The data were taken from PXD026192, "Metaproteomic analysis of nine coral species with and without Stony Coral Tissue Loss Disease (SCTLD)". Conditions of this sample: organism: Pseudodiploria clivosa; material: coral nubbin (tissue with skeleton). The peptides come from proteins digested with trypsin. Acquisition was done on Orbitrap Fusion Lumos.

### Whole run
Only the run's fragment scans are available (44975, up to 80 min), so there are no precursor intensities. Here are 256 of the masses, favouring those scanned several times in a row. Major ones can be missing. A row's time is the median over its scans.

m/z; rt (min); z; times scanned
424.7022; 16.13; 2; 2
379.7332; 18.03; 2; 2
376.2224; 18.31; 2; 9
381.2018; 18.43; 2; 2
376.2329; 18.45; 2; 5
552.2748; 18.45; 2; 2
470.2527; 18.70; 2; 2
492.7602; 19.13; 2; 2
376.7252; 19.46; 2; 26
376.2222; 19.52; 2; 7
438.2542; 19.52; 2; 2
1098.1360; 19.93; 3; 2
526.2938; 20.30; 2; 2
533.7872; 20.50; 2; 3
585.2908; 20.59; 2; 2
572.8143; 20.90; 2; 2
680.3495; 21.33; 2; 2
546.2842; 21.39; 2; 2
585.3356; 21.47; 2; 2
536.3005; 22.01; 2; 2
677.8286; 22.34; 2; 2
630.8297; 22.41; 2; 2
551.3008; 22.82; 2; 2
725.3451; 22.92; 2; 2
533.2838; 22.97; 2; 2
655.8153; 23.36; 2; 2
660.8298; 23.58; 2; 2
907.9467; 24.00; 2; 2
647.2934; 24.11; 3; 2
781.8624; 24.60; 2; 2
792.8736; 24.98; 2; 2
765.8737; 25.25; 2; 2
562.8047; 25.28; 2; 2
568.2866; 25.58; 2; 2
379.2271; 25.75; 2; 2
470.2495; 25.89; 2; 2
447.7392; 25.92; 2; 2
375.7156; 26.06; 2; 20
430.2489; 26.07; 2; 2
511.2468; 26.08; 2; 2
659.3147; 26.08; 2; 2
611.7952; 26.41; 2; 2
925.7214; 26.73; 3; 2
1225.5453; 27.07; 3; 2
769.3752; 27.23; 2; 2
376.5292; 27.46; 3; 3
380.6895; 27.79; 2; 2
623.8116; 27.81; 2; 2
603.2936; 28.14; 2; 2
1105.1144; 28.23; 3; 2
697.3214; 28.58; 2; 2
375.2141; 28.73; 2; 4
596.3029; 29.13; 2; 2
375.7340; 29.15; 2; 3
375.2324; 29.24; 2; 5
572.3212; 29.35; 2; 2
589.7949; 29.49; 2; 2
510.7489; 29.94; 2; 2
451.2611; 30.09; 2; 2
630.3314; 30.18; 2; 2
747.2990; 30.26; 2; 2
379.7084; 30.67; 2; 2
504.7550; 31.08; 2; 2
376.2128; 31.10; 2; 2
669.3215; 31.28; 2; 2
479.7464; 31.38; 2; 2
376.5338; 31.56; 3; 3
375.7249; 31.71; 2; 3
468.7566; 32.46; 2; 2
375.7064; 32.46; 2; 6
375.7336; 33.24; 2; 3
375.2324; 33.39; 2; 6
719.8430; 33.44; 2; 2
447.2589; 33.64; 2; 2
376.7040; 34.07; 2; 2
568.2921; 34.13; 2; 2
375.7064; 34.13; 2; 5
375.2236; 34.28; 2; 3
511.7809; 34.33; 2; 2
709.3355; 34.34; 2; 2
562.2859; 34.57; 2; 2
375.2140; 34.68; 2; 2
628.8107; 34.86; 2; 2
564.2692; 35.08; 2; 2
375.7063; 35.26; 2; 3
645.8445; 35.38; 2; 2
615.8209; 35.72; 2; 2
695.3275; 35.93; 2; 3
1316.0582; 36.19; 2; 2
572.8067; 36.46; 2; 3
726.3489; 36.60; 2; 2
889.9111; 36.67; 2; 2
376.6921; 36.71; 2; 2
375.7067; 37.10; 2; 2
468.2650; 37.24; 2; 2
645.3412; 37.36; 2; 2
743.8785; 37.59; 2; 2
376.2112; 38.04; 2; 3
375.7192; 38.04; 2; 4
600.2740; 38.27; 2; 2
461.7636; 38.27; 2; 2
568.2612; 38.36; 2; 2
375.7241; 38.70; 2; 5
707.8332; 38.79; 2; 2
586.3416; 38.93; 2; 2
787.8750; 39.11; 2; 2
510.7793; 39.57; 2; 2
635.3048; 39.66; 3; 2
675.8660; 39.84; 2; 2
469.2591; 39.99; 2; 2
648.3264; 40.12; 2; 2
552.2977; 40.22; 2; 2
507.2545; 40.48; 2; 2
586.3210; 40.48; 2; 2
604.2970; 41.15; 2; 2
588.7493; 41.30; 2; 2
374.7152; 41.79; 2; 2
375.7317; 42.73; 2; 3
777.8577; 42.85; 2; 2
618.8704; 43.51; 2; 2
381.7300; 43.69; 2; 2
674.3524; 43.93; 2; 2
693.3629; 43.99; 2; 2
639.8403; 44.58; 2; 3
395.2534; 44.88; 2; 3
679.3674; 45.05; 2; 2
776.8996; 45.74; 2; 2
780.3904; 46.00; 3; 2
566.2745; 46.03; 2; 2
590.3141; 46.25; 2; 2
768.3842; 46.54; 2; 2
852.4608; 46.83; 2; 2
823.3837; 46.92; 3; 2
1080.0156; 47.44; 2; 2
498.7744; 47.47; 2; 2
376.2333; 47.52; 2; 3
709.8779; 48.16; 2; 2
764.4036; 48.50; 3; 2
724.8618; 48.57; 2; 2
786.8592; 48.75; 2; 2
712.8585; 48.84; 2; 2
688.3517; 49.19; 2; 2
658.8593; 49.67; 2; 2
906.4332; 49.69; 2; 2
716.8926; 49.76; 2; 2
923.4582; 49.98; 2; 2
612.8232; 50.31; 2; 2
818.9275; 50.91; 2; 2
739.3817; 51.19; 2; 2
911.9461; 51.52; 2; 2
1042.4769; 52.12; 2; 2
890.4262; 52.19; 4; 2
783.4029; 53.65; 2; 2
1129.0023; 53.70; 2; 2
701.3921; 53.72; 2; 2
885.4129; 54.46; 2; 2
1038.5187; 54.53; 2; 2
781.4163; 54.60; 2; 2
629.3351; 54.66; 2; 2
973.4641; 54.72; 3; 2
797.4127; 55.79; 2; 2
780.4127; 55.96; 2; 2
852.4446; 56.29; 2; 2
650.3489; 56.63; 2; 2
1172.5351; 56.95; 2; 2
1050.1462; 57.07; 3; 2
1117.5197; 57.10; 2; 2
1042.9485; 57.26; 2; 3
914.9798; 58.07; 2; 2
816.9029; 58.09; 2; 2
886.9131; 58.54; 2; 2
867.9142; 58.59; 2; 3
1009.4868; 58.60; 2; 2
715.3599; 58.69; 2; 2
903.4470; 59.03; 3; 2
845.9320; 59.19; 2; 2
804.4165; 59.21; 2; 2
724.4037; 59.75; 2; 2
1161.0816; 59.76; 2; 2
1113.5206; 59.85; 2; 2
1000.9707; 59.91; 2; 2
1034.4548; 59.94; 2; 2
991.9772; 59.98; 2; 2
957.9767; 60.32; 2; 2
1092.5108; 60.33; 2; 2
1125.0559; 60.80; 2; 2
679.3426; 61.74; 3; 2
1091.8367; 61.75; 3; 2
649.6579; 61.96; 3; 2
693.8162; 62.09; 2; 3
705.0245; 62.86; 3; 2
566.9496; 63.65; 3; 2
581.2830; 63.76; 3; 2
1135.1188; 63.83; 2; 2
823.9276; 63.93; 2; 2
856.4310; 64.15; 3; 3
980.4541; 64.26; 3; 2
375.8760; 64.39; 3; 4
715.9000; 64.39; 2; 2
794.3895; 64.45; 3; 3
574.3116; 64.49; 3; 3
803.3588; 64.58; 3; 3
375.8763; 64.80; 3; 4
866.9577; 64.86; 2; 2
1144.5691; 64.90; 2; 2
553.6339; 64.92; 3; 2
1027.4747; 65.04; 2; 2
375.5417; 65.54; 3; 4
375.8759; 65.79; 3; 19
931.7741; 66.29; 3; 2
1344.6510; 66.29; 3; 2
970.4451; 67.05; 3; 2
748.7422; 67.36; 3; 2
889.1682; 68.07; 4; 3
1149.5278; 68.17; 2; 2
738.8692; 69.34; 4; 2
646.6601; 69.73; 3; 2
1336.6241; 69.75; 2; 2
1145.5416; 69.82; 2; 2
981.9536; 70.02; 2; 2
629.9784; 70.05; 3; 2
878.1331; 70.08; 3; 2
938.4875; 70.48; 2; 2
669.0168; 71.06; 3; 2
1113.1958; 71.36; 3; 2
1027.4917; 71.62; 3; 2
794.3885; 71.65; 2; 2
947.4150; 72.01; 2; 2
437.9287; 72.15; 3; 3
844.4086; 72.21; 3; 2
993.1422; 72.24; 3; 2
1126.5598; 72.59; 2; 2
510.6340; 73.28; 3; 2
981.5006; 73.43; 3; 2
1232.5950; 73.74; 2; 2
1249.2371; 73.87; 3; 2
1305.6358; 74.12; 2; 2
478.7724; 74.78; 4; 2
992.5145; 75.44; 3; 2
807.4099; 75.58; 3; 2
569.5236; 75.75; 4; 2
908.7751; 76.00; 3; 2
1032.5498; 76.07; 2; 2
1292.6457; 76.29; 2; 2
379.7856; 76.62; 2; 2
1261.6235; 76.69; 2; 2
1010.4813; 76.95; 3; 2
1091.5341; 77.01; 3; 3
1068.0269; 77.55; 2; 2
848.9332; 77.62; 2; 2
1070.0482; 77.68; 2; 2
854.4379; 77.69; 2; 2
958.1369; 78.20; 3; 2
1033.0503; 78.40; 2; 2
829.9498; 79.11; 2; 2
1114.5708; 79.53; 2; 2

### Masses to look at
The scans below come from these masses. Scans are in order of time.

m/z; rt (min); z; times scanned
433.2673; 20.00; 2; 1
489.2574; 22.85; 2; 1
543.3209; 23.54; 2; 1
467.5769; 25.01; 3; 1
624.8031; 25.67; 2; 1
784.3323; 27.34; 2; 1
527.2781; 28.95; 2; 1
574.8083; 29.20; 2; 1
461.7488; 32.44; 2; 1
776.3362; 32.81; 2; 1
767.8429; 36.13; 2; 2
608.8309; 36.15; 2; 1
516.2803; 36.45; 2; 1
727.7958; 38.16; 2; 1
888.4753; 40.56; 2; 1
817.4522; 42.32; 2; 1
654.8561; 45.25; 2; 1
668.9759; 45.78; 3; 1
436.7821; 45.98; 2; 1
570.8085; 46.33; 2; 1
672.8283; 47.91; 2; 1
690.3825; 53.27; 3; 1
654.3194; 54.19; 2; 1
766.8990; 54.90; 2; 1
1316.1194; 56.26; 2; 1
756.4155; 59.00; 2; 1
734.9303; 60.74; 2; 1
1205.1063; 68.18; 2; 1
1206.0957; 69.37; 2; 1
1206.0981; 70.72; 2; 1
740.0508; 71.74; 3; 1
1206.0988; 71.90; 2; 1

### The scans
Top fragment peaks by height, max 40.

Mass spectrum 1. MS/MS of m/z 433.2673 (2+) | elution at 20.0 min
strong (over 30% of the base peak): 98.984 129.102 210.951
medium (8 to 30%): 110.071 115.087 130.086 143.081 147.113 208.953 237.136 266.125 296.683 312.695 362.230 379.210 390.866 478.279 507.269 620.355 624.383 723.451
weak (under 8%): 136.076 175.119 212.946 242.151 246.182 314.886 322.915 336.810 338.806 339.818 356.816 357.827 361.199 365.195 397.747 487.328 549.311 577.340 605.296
Call: AAVHQLVK (prob. 99%)
Identified fragments: 110.071 imm H, 115.087 a2+, 129.102 y1-H2O+, 130.086 y1-NH3+, 143.081 b2+, 147.113 y1+, 237.136 internal VH, 242.151 b3+, 246.182 y2+, 266.125 internal HQ, 312.695 y5++, 361.199 b4-H2O+, 362.230 y6++, 365.195 internal VHQ, 379.210 b4+, 397.747 y7++, 478.279 internal VHQL, 487.328 y4+, 507.269 b5+, 620.355 b6+, 624.383 y5+, 723.451 y6+

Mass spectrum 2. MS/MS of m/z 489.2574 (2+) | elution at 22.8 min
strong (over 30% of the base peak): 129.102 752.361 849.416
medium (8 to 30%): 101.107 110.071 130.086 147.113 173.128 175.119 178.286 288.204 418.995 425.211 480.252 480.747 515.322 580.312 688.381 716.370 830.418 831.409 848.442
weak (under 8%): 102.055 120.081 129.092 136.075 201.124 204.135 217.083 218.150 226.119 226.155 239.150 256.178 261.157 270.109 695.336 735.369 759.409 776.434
Call: KPGN[+0.9840]YELR (prob. 99%)
Identified fragments: 101.107 a1+, 102.055 imm E, 136.075 imm Y, 175.119 y1+, 226.155 b2+, 270.109 internal PGN[+0.9840], 288.204 y2+, 425.211 y7++, 480.252 p-H2O++, 480.747 p-NH3++, 580.312 y4+, 695.336 y5+, 752.361 y6+, 831.409 y7-H2O+, 849.416 y7+

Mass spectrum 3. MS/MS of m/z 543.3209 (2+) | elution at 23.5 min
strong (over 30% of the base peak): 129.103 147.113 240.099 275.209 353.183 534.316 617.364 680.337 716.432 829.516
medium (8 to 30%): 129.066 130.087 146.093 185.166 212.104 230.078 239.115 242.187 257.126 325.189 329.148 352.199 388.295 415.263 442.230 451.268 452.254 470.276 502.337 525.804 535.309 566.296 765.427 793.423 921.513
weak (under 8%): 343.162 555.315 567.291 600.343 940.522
Call: QQLVDNLKK (prob. 99%)
Identified fragments: 129.103 y1-H2O+, 130.087 y1-NH3+, 147.113 y1+, 230.078 internal DN, 239.115 b2-H2O+, 240.099 b2-NH3+, 242.187 internal LK, 257.126 b2+, 275.209 y2+, 329.148 internal VDN, 343.162 internal DNL, 352.199 b3-H2O+, 353.183 b3-NH3+, 388.295 y3+, 415.263 y7++, 442.230 internal LVDN, 451.268 b4-H2O+, 452.254 b4-NH3+, 502.337 y4+, 534.316 p-H2O++, 566.296 b5-H2O+, 600.343 y5-NH3+, 617.364 y5+, 680.337 b6-H2O+, 716.432 y6+, 793.423 b7-H2O+, 829.516 y7+, 921.513 b8-H2O+

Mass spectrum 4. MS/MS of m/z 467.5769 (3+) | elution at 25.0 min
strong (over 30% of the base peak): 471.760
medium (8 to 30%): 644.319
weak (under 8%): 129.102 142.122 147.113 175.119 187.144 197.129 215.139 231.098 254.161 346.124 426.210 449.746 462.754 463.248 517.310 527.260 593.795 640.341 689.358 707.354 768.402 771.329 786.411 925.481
Call: ITEDPRGDTLQR (prob. 99%)
Identified fragments: 175.119 y1+, 187.144 a2+, 197.129 b2-H2O+, 215.139 b2+, 231.098 internal TE, 254.161 internal PR, 346.124 internal TED, 426.210 internal DPRG, 462.754 y8-H2O++, 463.248 y8-NH3++, 471.760 y8++, 517.310 y4+, 527.260 internal PRGDT, 593.795 y10++, 640.341 internal PRGDTL, 644.319 y11++, 689.358 y6+, 925.481 y8-NH3+

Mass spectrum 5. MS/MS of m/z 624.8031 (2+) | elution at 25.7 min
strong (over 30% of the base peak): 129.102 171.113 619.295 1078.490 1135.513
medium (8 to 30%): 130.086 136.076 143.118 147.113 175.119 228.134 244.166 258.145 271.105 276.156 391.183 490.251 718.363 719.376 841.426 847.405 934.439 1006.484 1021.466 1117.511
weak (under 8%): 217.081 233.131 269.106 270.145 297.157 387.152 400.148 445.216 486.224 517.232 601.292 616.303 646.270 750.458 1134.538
Call: IGGSSEVEVN[+0.9840]EK (prob. 99%)
Identified fragments: 129.102 y1-H2O+, 130.086 y1-NH3+, 143.118 a2+, 147.113 y1+, 171.113 b2+, 217.081 internal SE, 228.134 b3+, 258.145 y2-H2O+, 276.156 y2+, 297.157 b4-H2O+, 391.183 y3+, 490.251 y4+, 619.295 y5+, 718.363 y6+, 847.405 y7+, 934.439 y8+, 1021.466 y9+, 1078.490 y10+, 1117.511 y11-H2O+, 1135.513 y11+

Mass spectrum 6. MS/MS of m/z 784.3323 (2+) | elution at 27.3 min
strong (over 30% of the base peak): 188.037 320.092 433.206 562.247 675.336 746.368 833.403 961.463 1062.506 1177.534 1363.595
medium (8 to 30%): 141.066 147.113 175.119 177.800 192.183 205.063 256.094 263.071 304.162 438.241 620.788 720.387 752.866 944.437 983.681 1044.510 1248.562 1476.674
Call: GM[+15.9949]DAN[+0.9840]TQSALEEER (prob. 99%)
Identified fragments: 141.066 b2-CH4SO+, 175.119 y1+, 205.063 b2+, 256.094 b3-CH4SO+, 263.071 internal M[+15.9949]D, 304.162 y2+, 320.092 b3+, 433.206 y3+, 562.247 y4+, 675.336 y5+, 746.368 y6+, 833.403 y7+, 944.437 y8-NH3+, 961.463 y8+, 1062.506 y9+, 1177.534 y10+, 1248.562 y11+, 1363.595 y12+

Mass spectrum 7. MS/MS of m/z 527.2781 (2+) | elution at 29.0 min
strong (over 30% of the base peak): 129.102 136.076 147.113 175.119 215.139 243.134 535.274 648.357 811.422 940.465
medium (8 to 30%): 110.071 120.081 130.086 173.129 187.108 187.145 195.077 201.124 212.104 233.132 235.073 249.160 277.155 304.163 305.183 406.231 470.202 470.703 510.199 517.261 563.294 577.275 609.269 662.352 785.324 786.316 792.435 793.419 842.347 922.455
Call: IEYIETSAK (prob. 99%)
Identified fragments: 129.102 y1-H2O+, 130.086 y1-NH3+, 136.076 imm Y, 147.113 y1+, 201.124 y2-NH3+, 215.139 a2+, 243.134 b2+, 249.160 internal YI-CO, 277.155 internal YI, 305.183 y3+, 406.231 y4+, 517.261 y5-H2O+, 535.274 y5+, 648.357 y6+, 793.419 y7-H2O+, 811.422 y7+, 922.455 y8-H2O+, 940.465 y8+

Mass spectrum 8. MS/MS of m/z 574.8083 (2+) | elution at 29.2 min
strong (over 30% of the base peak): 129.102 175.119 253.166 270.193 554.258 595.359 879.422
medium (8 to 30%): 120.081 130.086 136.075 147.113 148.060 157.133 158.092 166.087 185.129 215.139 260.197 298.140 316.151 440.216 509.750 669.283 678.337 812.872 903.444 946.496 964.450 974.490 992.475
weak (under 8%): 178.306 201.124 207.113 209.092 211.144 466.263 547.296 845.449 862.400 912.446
Call: LRPLDYSER (prob. 99%)
Identified fragments: 136.075 imm Y, 158.092 y1-NH3+, 175.119 y1+, 211.144 internal PL, 253.166 b2-NH3+, 270.193 b2+, 440.216 y7++, 509.750 y8-NH3++, 554.258 y4+, 595.359 b5+, 669.283 y5+, 845.449 b7+, 862.400 y7-NH3+, 879.422 y7+, 946.496 a8+, 974.490 b8+

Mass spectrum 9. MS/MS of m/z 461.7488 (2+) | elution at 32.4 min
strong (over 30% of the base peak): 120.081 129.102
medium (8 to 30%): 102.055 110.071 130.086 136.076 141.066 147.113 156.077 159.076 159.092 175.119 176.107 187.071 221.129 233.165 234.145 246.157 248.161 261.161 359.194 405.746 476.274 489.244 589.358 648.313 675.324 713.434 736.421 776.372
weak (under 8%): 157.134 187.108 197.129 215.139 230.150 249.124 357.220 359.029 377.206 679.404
Call: GEFLVETK (prob. 95%)
Identified fragments: 102.055 imm E, 120.081 imm F, 129.102 y1-H2O+, 130.086 y1-NH3+, 147.113 y1+, 159.076 a2+, 187.071 b2+, 230.150 y2-H2O+, 233.165 internal FL-CO, 248.161 y2+, 261.161 internal FL, 359.194 y3-H2O+, 377.206 y3+, 476.274 y4+, 589.358 y5+, 675.324 b6+, 736.421 y6+, 776.372 b7+

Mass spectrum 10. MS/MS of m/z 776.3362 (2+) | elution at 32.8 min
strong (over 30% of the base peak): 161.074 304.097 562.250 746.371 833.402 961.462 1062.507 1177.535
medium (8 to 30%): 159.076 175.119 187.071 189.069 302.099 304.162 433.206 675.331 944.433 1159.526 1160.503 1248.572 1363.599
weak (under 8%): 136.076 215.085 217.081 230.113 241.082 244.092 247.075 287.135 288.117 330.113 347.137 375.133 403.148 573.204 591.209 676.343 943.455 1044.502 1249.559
Relative to scan 6, the neutral mass is about 15.99 Da lighter. Recurring here: scan 6's y5+, y6+, y7+, y8+, y9+, y10+, y11+ and y12+. Moved by the same mass: that scan's b2+ to 189.069, b3+ to 304.097.
Call: GMDAN[+0.9840]TQSALEEER (prob. 99%)
Identified fragments: 159.076 internal SA, 161.074 a2+, 175.119 y1+, 187.071 internal DA, 189.069 b2+, 217.081 internal N[+0.9840]T, 230.113 internal TQ, 247.075 internal MD, 287.135 y2-NH3+, 288.117 internal AN[+0.9840]T, 302.099 internal DAN[+0.9840], 304.097 b3+, 304.162 y2+, 347.137 a4+, 375.133 b4+, 403.148 internal DAN[+0.9840]T, 433.206 y3+, 562.250 y4+, 573.204 b6-H2O+, 591.209 b6+, 675.331 y5+, 746.371 y6+, 833.402 y7+, 943.455 y8-H2O+, 944.433 y8-NH3+, 961.462 y8+, 1044.502 y9-H2O+, 1062.507 y9+, 1159.526 y10-H2O+, 1160.503 y10-NH3+, 1177.535 y10+, 1248.572 y11+, 1363.599 y12+

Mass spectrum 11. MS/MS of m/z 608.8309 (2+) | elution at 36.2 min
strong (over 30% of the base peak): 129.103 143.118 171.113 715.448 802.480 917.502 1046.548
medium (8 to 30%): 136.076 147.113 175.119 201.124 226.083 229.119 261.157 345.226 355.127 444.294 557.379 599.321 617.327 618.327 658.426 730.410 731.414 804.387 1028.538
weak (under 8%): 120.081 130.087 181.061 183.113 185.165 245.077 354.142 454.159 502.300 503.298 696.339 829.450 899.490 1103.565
Call: AVEN[+0.9840]SGTIVGIR (prob. 99%)
Identified fragments: 143.118 a2+, 171.113 b2+, 175.119 y1+, 201.124 internal VE-CO, 229.119 internal VE, 245.077 internal EN[+0.9840], 345.226 y3+, 444.294 y4+, 557.379 y5+, 658.426 y6+, 715.448 y7+, 802.480 y8+, 899.490 y9-H2O+, 917.502 y9+, 1028.538 y10-H2O+, 1046.548 y10+

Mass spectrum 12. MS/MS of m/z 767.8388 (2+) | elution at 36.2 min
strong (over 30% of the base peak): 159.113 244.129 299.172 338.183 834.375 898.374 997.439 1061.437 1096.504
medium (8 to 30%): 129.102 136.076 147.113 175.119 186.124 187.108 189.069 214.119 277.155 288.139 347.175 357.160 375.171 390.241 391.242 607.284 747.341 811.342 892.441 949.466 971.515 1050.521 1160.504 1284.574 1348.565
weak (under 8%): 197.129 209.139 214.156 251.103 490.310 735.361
Call: SVGMVYSGM[+15.9949]GPDYR (prob. 99%)
Identified fragments: 136.076 imm Y, 159.113 a2+, 175.119 y1+, 187.108 b2+, 189.069 internal GM, 244.129 b3+, 251.103 internal YS, 288.139 internal VGM, 338.183 y2+, 347.175 a4+, 357.160 b4-H2O+, 375.171 b4+, 607.284 y5+, 747.341 y7-CH4SO+, 811.342 y7+, 834.375 y8-CH4SO+, 898.374 y8+, 997.439 y9-CH4SO+, 1061.437 y9+, 1096.504 y10-CH4SO+, 1160.504 y10+, 1284.574 y12-CH4SO+, 1348.565 y12+

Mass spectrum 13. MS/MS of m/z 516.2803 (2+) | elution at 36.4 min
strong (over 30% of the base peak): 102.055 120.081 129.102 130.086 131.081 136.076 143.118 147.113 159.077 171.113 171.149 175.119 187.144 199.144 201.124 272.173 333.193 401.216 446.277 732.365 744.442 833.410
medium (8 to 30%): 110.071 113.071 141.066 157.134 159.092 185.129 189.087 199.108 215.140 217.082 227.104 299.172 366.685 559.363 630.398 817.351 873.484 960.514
Call: ASENAILWK (prob. 99%)
Identified fragments: 102.055 imm E, 129.102 y1-H2O+, 130.086 y1-NH3+, 131.081 a2+, 141.066 b2-H2O+, 147.113 y1+, 159.077 b2+, 159.092 imm W, 299.172 internal NAI, 333.193 y2+, 446.277 y3+, 559.363 y4+, 630.398 y5+, 744.442 y6+, 873.484 y7+, 960.514 y8+

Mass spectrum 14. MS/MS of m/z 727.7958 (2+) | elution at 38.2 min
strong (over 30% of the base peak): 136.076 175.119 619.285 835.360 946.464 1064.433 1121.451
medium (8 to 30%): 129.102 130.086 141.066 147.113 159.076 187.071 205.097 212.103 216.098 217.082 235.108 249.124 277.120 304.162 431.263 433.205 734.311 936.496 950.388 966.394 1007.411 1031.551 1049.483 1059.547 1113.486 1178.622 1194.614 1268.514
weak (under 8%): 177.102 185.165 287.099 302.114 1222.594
Call: AN[+0.9840]FGGGN[+0.9840]TDWEER (prob. 95%)
Identified fragments: 159.076 a2+, 175.119 y1+, 177.102 internal FG-CO, 187.071 b2+, 205.097 internal FG, 217.082 internal N[+0.9840]T, 287.099 internal GGGN[+0.9840], 302.114 internal DW, 304.162 y2+, 433.205 y3+, 619.285 y4+, 734.311 y5+, 835.360 y6+, 950.388 y7+, 1007.411 y8+, 1064.433 y9+, 1121.451 y10+, 1268.514 y11+

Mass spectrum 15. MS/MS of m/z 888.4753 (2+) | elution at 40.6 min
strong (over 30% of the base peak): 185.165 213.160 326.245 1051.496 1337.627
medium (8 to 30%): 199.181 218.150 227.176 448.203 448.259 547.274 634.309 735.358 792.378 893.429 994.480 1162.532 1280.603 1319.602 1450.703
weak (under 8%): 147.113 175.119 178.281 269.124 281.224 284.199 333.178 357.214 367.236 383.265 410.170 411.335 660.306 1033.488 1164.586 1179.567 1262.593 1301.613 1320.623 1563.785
Call: IVLIGTQGTTGTSVN[+0.9840]DAK (prob. 99%)
Identified fragments: 147.113 y1+, 185.165 a2+, 199.181 internal LI-CO, 213.160 b2+, 218.150 y2+, 227.176 internal LI, 284.199 internal LIG, 326.245 b3+, 333.178 y3+, 383.265 internal VLIG, 448.203 y4+, 547.274 y5+, 634.309 y6+, 660.306 y14-H2O++, 735.358 y7+, 792.378 y8+, 893.429 y9+, 994.480 y10+, 1033.488 y11-H2O+, 1051.496 y11+, 1162.532 y12-NH3+, 1179.567 y12+, 1262.593 y13-H2O+, 1280.603 y13+, 1319.602 y14-H2O+, 1337.627 y14+, 1450.703 y15+, 1563.785 y16+

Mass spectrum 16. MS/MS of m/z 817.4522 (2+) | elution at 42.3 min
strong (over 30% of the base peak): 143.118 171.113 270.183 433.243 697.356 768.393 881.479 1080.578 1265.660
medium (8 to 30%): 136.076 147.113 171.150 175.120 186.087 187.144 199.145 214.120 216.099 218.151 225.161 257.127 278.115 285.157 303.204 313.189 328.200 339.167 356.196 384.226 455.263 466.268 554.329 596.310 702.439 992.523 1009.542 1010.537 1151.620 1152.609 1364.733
Call: AVVVNAAQLATYSQAK (prob. 99%)
Identified fragments: 136.076 imm Y, 143.118 a2+, 147.113 y1+, 171.113 b2+, 171.150 internal VV-CO, 186.087 internal NA, 199.145 internal VV, 214.120 internal VN, 216.099 internal SQ, 218.151 y2+, 257.127 internal NAA, 270.183 b3+, 285.157 internal VNA, 313.189 internal VVN, 328.200 y3-H2O+, 356.196 internal VNAA, 384.226 internal VVNA, 433.243 y4+, 466.268 b5-NH3+, 554.329 b6+, 596.310 y5+, 697.356 y6+, 768.393 y7+, 881.479 y8+, 992.523 y9-NH3+, 1009.542 y9+, 1010.537 y9+ isotope, 1080.578 y10+, 1151.620 y11+, 1265.660 y12+, 1364.733 y13+

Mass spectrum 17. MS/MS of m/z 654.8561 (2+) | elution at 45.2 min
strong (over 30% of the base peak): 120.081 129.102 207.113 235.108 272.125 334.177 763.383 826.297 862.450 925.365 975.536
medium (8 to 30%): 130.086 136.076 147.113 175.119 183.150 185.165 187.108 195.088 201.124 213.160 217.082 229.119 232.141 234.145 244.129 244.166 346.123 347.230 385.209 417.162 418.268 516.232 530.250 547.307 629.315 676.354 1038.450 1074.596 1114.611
Call: SFVLVSEEAISK (prob. 99%)
Identified fragments: 120.081 imm F, 129.102 y1-H2O+, 130.086 y1-NH3+, 147.113 y1+, 185.165 internal VL-CO, 187.108 internal VS, 201.124 internal IS, 207.113 a2+, 213.160 internal VL, 217.082 internal SE, 234.145 y2+, 235.108 b2+, 334.177 b3+, 346.123 internal SEE, 347.230 y3+, 417.162 internal SEEA, 418.268 y4+, 547.307 y5+, 676.354 y6+, 763.383 y7+, 862.450 y8+, 975.536 y9+, 1074.596 y10+

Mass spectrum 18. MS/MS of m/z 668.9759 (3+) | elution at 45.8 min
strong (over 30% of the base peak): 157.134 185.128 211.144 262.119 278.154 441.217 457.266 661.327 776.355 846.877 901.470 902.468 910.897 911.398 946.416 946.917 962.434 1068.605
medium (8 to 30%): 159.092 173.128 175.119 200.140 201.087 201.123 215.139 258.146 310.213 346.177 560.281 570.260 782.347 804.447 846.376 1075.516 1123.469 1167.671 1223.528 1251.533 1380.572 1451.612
Call: LAEQAE[+14.0157]RYEEMAEFM[+15.9949]K (prob. 10%); else LAEQAERYE[+14.0157]EMAEFM[+15.9949]K (prob. 10%); else LAEQAERYEE[+14.0157]MAEFM[+15.9949]K (prob. 10%)
Identified fragments under the best match: 157.134 a2+, 185.128 b2+, 441.217 y3+, 570.260 y4+, 782.347 y12++, 846.376 y13++, 846.877 y13++ isotope, 910.897 y14++, 911.398 y14++ isotope, 946.416 y15++, 946.917 y15++ isotope

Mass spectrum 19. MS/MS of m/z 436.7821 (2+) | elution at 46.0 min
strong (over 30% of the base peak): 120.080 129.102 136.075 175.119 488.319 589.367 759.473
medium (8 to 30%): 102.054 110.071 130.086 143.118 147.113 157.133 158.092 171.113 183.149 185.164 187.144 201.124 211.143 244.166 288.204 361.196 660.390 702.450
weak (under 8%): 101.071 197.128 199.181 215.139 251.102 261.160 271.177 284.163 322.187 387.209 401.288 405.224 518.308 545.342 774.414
Call: LGLTSLIR (prob. 50%); else LGITSLIR (prob. 50%)
Identified fragments under the best match: 143.118 a2+, 158.092 y1-NH3+, 171.113 b2+, 175.119 y1+, 187.144 internal LT-CO, 197.128 internal LT-H2O, 201.124 internal SL, 215.139 internal LT, 271.177 y2-NH3+, 288.204 y2+, 401.288 y3+, 488.319 y4+, 589.367 y5+, 702.450 y6+, 759.473 y7+

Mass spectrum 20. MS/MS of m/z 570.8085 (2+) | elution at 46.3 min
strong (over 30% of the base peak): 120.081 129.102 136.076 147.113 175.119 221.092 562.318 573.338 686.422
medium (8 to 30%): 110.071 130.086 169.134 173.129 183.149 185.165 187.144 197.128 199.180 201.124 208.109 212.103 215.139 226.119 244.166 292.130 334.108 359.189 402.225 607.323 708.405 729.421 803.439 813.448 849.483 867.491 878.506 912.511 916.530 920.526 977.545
Call: YGAYIVDALR (prob. 99%)
Identified fragments: 136.076 imm Y, 175.119 y1+, 221.092 b2+, 292.130 b3+, 573.338 y5+, 686.422 y6+, 849.483 y7+, 920.526 y8+, 977.545 y9+

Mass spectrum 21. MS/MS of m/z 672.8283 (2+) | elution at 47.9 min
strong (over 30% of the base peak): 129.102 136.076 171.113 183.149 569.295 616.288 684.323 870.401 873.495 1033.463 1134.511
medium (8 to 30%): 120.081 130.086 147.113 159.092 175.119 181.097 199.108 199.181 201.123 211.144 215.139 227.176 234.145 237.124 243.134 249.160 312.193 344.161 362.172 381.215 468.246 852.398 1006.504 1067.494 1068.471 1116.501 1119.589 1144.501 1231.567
Call: LPTYWDTSFSK (prob. 99%)
Identified fragments: 120.081 imm F, 129.102 y1-H2O+, 130.086 y1-NH3+, 136.076 imm Y, 147.113 y1+, 159.092 imm W, 171.113 internal PT-CO, 181.097 internal PT-H2O, 183.149 a2+, 199.108 internal PT, 211.144 b2+, 234.145 y2+, 312.193 b3+, 344.161 internal PTY-H2O, 362.172 internal PTY, 381.215 y3+, 468.246 y4+, 569.295 y5+, 616.288 y10++, 684.323 y6+, 852.398 y7-H2O+, 870.401 y7+, 1033.463 y8+, 1116.501 y9-H2O+, 1134.511 y9+, 1231.567 y10+

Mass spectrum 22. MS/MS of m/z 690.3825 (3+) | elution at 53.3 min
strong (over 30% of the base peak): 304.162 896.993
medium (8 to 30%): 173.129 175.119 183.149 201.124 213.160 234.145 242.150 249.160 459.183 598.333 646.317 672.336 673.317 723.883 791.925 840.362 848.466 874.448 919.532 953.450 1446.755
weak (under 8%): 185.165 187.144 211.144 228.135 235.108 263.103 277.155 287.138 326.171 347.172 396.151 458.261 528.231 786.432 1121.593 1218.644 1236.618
Call: YLPLN[+0.9840]LQRPVPSDIDISK (prob. 70%); else YLPLNLQ[+0.9840]RPVPSDIDISK (prob. 15%)
Identified fragments under the best match: 234.145 y2+, 249.160 a2+, 277.155 b2+, 326.171 internal PLN[+0.9840], 528.231 internal PSDID, 598.333 y16+++, 791.925 y14++, 848.466 y15++, 874.448 y8+, 896.993 y16++

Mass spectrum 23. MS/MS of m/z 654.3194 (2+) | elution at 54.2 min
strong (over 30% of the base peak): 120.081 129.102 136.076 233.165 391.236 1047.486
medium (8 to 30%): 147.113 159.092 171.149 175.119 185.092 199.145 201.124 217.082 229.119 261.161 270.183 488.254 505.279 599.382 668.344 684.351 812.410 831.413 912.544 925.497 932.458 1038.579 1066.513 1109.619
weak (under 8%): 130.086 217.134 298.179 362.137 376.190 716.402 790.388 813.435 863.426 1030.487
Call: FLDTYYNPFK (prob. 99%)
Identified fragments: 120.081 imm F, 129.102 y1-H2O+, 130.086 y1-NH3+, 136.076 imm Y, 147.113 y1+, 201.124 internal LD-CO, 217.082 internal DT, 229.119 internal LD, 233.165 a2+, 261.161 b2+, 376.190 b3+, 391.236 y3+, 488.254 y4-NH3+, 505.279 y4+, 668.344 y5+, 831.413 y6+, 932.458 y7+, 1047.486 y8+

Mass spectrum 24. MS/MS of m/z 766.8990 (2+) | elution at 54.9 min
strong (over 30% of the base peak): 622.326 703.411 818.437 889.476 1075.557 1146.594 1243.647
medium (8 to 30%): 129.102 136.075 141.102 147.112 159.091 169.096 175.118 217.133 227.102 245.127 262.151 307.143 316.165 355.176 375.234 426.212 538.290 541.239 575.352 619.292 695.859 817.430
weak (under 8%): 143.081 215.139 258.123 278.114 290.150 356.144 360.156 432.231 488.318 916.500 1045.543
Call: AAFPAWADQSILSR (prob. 99%)
Identified fragments: 141.102 internal PA-CO, 143.081 b2+, 159.091 imm W, 169.096 internal PA, 175.118 y1+, 245.127 y2-NH3+, 258.123 internal AW, 262.151 y2+, 290.150 b3+, 316.165 internal AFP, 355.176 internal PAW, 375.234 y3+, 426.212 internal PAWA, 488.318 y4+, 541.239 internal PAWAD, 575.352 y5+, 622.326 y11++, 695.859 y12++, 703.411 y6+, 818.437 y7+, 889.476 y8+, 1075.557 y9+, 1146.594 y10+, 1243.647 y11+

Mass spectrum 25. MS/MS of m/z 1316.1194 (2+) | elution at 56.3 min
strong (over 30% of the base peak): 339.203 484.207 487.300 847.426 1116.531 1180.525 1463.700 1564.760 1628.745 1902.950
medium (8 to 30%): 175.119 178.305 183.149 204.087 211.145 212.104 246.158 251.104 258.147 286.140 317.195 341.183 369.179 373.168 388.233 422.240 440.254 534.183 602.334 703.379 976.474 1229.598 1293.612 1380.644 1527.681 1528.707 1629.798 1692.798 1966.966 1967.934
Call: ESGIDYPIQTFSIGM[+15.9949]EGSTDVAAAR (prob. 99%)
Identified fragments: 175.119 y1+, 183.149 internal PI-CO, 211.145 internal PI, 246.158 y2+, 258.147 internal SGI, 286.140 internal GID, 317.195 y3+, 339.203 internal PIQ, 369.179 b4-H2O+, 388.233 y4+, 440.254 internal PIQT, 484.207 b5-H2O+, 487.300 y5+, 602.334 y6+, 703.379 y7+, 847.426 y9+, 976.474 y10+, 1116.531 y12-CH4SO+, 1180.525 y12+, 1293.612 y13+, 1380.644 y14+, 1527.681 y15+, 1564.760 y16-CH4SO+, 1628.745 y16+, 1902.950 y19-CH4SO+, 1966.966 y19+

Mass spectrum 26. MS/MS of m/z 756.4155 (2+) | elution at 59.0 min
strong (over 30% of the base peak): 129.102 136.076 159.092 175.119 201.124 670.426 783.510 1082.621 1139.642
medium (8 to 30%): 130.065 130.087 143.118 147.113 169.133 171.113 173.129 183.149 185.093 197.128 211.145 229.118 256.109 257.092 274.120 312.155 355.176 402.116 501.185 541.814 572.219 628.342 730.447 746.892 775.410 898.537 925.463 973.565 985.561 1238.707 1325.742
Call: WSVGPSDLPTALIR (prob. 99%)
Identified fragments: 159.092 imm W, 175.119 y1+, 183.149 internal LP-CO, 185.093 internal PS, 201.124 internal DL-CO, 211.145 internal LP, 229.118 internal DL, 256.109 b2-H2O+, 274.120 b2+, 355.176 b3-H2O+, 541.814 y10++, 670.426 y6+, 783.510 y7+, 898.537 y8+, 985.561 y9+, 1082.621 y10+, 1139.642 y11+, 1238.707 y12+, 1325.742 y13+

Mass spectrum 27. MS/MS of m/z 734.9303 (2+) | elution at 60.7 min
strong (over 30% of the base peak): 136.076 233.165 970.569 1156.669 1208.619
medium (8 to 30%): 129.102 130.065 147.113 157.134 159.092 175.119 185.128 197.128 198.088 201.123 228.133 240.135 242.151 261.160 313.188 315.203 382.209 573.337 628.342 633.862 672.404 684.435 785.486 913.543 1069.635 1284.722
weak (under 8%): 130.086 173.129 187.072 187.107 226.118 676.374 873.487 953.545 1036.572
Call: ALQSVGQIVGEVLR (prob. 99%)
Identified fragments: 157.134 a2+, 175.119 y1+, 185.128 b2+, 187.072 internal GE, 187.107 internal SV, 242.151 internal LQ, 313.188 b3+, 382.209 b4-H2O+, 573.337 y5+, 633.862 y12-H2O++, 672.404 y6+, 785.486 y7+, 913.543 y8+, 953.545 b10+, 970.569 y9+, 1069.635 y10+, 1156.669 y11+, 1284.722 y12+

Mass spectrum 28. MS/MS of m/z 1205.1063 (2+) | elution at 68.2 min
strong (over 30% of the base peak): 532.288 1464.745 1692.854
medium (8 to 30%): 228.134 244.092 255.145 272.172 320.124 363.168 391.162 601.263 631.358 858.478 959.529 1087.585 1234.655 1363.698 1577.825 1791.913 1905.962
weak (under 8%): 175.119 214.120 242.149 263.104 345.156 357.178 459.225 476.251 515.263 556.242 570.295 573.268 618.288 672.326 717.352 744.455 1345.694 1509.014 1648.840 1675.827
Call: FDGALNVDLTEFQTNLVPYPR (prob. 99%)
Identified fragments: 175.119 y1+, 214.120 internal NV, 228.134 internal LN, 242.149 internal GAL, 244.092 internal DGA, 255.145 y2-NH3+, 263.104 b2+, 272.172 y2+, 320.124 b3+, 357.178 internal DGAL, 363.168 a4+, 391.162 b4+, 515.263 y4-NH3+, 532.288 y4+, 601.263 b6-NH3+, 618.288 b6+, 631.358 y5+, 717.352 b7+, 858.478 y7+, 959.529 y8+, 1087.585 y9+, 1234.655 y10+, 1345.694 y11-H2O+, 1363.698 y11+, 1464.745 y12+, 1577.825 y13+, 1675.827 y14-NH3+, 1692.854 y14+, 1791.913 y15+, 1905.962 y16+

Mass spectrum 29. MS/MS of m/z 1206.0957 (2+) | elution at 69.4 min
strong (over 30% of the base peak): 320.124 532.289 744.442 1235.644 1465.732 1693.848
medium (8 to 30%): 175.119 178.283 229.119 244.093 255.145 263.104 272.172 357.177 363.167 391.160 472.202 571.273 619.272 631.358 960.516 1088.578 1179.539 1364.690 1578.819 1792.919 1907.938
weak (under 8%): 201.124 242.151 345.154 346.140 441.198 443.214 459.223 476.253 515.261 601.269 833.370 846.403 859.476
Relative to scan 28, this peptide measures about 1.98 Da heavier. Shared peaks include scan 28's b2+, b3+, b4+, y1+, y2+, y4+ and y5+. Shifted by that mass: scan 28's y16+ to 1907.938.
Call: FDGALN[+0.9840]VDLTEFQTN[+0.9840]LVPYPR (prob. 99%)
Identified fragments: 175.119 y1+, 201.124 internal LN[+0.9840]-CO, 229.119 internal LN[+0.9840], 242.151 internal GAL, 244.093 internal DGA, 255.145 y2-NH3+, 263.104 b2+, 272.172 y2+, 320.124 b3+, 357.177 internal DGAL, 363.167 a4+, 391.160 b4+, 443.214 internal LN[+0.9840]VD, 515.261 y4-NH3+, 532.289 y4+, 619.272 b6+, 631.358 y5+, 744.442 y6+, 833.370 b8+, 859.476 y7+, 960.516 y8+, 1088.578 y9+, 1235.644 y10+, 1364.690 y11+, 1465.732 y12+, 1578.819 y13+, 1693.848 y14+, 1792.919 y15+, 1907.938 y16+

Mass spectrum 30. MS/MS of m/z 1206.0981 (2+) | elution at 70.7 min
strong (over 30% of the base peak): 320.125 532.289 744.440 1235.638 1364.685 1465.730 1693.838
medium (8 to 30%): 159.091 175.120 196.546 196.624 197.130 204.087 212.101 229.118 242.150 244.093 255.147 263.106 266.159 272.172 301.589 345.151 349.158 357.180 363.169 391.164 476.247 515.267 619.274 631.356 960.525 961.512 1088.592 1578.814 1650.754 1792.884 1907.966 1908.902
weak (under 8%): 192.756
The same precursor as scan 29. The peaks in common include that scan's y9+, y10+, y11+, y12+, y13+, y14+, y15+ and y16+.
Call: FDGALN[+0.9840]VDLTEFQTN[+0.9840]LVPYPR (prob. 98%)
Identified fragments: 175.120 y1+, 197.130 internal VP, 229.118 internal LN[+0.9840], 242.150 internal GAL, 244.093 internal DGA, 255.147 y2-NH3+, 263.106 b2+, 272.172 y2+, 320.125 b3+, 357.180 internal DGAL, 363.169 a4+, 391.164 b4+, 515.267 y4-NH3+, 532.289 y4+, 619.274 b6+, 631.356 y5+, 744.440 y6+, 960.525 y8+, 1088.592 y9+, 1235.638 y10+, 1364.685 y11+, 1465.730 y12+, 1578.814 y13+, 1693.838 y14+, 1792.884 y15+, 1907.966 y16+

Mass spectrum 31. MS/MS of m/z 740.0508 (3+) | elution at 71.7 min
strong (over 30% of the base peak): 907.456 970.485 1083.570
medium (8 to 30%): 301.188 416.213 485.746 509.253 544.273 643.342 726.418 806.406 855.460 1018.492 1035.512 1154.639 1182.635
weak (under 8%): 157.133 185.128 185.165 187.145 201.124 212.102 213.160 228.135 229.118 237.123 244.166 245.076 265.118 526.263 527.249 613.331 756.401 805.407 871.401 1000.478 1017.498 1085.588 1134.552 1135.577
Call: unassigned

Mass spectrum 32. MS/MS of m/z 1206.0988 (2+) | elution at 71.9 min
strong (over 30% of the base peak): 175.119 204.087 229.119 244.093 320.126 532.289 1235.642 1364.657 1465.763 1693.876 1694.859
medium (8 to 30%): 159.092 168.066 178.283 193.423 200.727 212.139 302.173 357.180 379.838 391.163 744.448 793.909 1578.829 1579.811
Same precursor as scan 30. Recurring here: scan 30's b3+, b4+, y1+, y4+, y6+, y10+ and y13+.
Call: FDGALN[+0.9840]VDLTEFQTN[+0.9840]LVPYPR (prob. 80%); else FDGALNVDLTEFQ[+0.9840]TNLVPYPR via the M+1 peak (prob. 5%)
Identified fragments under the best match: 175.119 y1+, 229.119 internal LN[+0.9840], 244.093 internal DGA, 320.126 b3+, 357.180 internal DGAL, 391.163 b4+, 532.289 y4+, 744.448 y6+, 1235.642 y10+, 1465.763 y12+, 1578.829 y13+, 1693.876 y14+

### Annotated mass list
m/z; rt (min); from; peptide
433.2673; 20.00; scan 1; AAVHQLVK
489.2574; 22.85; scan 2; KPGN[+0.9840]YELR
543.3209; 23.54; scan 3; QQLVDNLKK
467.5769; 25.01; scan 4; ITEDPRGDTLQR
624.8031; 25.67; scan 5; IGGSSEVEVN[+0.9840]EK
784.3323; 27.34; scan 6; GM[+15.9949]DAN[+0.9840]TQSALEEER
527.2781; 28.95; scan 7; IEYIETSAK
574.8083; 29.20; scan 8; LRPLDYSER
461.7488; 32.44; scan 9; GEFLVETK
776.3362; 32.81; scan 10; GMDAN[+0.9840]TQSALEEER
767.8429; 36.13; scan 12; SVGMVYSGM[+15.9949]GPDYR
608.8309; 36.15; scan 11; AVEN[+0.9840]SGTIVGIR
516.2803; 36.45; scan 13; ASENAILWK
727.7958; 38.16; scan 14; AN[+0.9840]FGGGN[+0.9840]TDWEER
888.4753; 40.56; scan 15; IVLIGTQGTTGTSVN[+0.9840]DAK
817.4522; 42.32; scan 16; AVVVNAAQLATYSQAK
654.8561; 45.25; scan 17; SFVLVSEEAISK
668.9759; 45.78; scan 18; LAEQAE[+14.0157]RYEEMAEFM[+15.9949]K (only a guess)
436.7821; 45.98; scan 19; LGLTSLIR (I or L uncertain)
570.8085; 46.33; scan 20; YGAYIVDALR
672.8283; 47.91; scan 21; LPTYWDTSFSK
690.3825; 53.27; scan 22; YLPLN[+0.9840]LQRPVPSDIDISK (site uncertain)
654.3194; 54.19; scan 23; FLDTYYNPFK
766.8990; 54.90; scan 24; AAFPAWADQSILSR
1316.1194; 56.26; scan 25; ESGIDYPIQTFSIGM[+15.9949]EGSTDVAAAR
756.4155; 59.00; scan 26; WSVGPSDLPTALIR
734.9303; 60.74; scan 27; ALQSVGQIVGEVLR
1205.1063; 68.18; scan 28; FDGALNVDLTEFQTNLVPYPR
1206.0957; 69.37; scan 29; FDGALN[+0.9840]VDLTEFQTN[+0.9840]LVPYPR
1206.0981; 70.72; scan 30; FDGALN[+0.9840]VDLTEFQTN[+0.9840]LVPYPR
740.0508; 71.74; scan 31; unknown
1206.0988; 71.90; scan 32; FDGALN[+0.9840]VDLTEFQTN[+0.9840]LVPYPR (modification uncertain)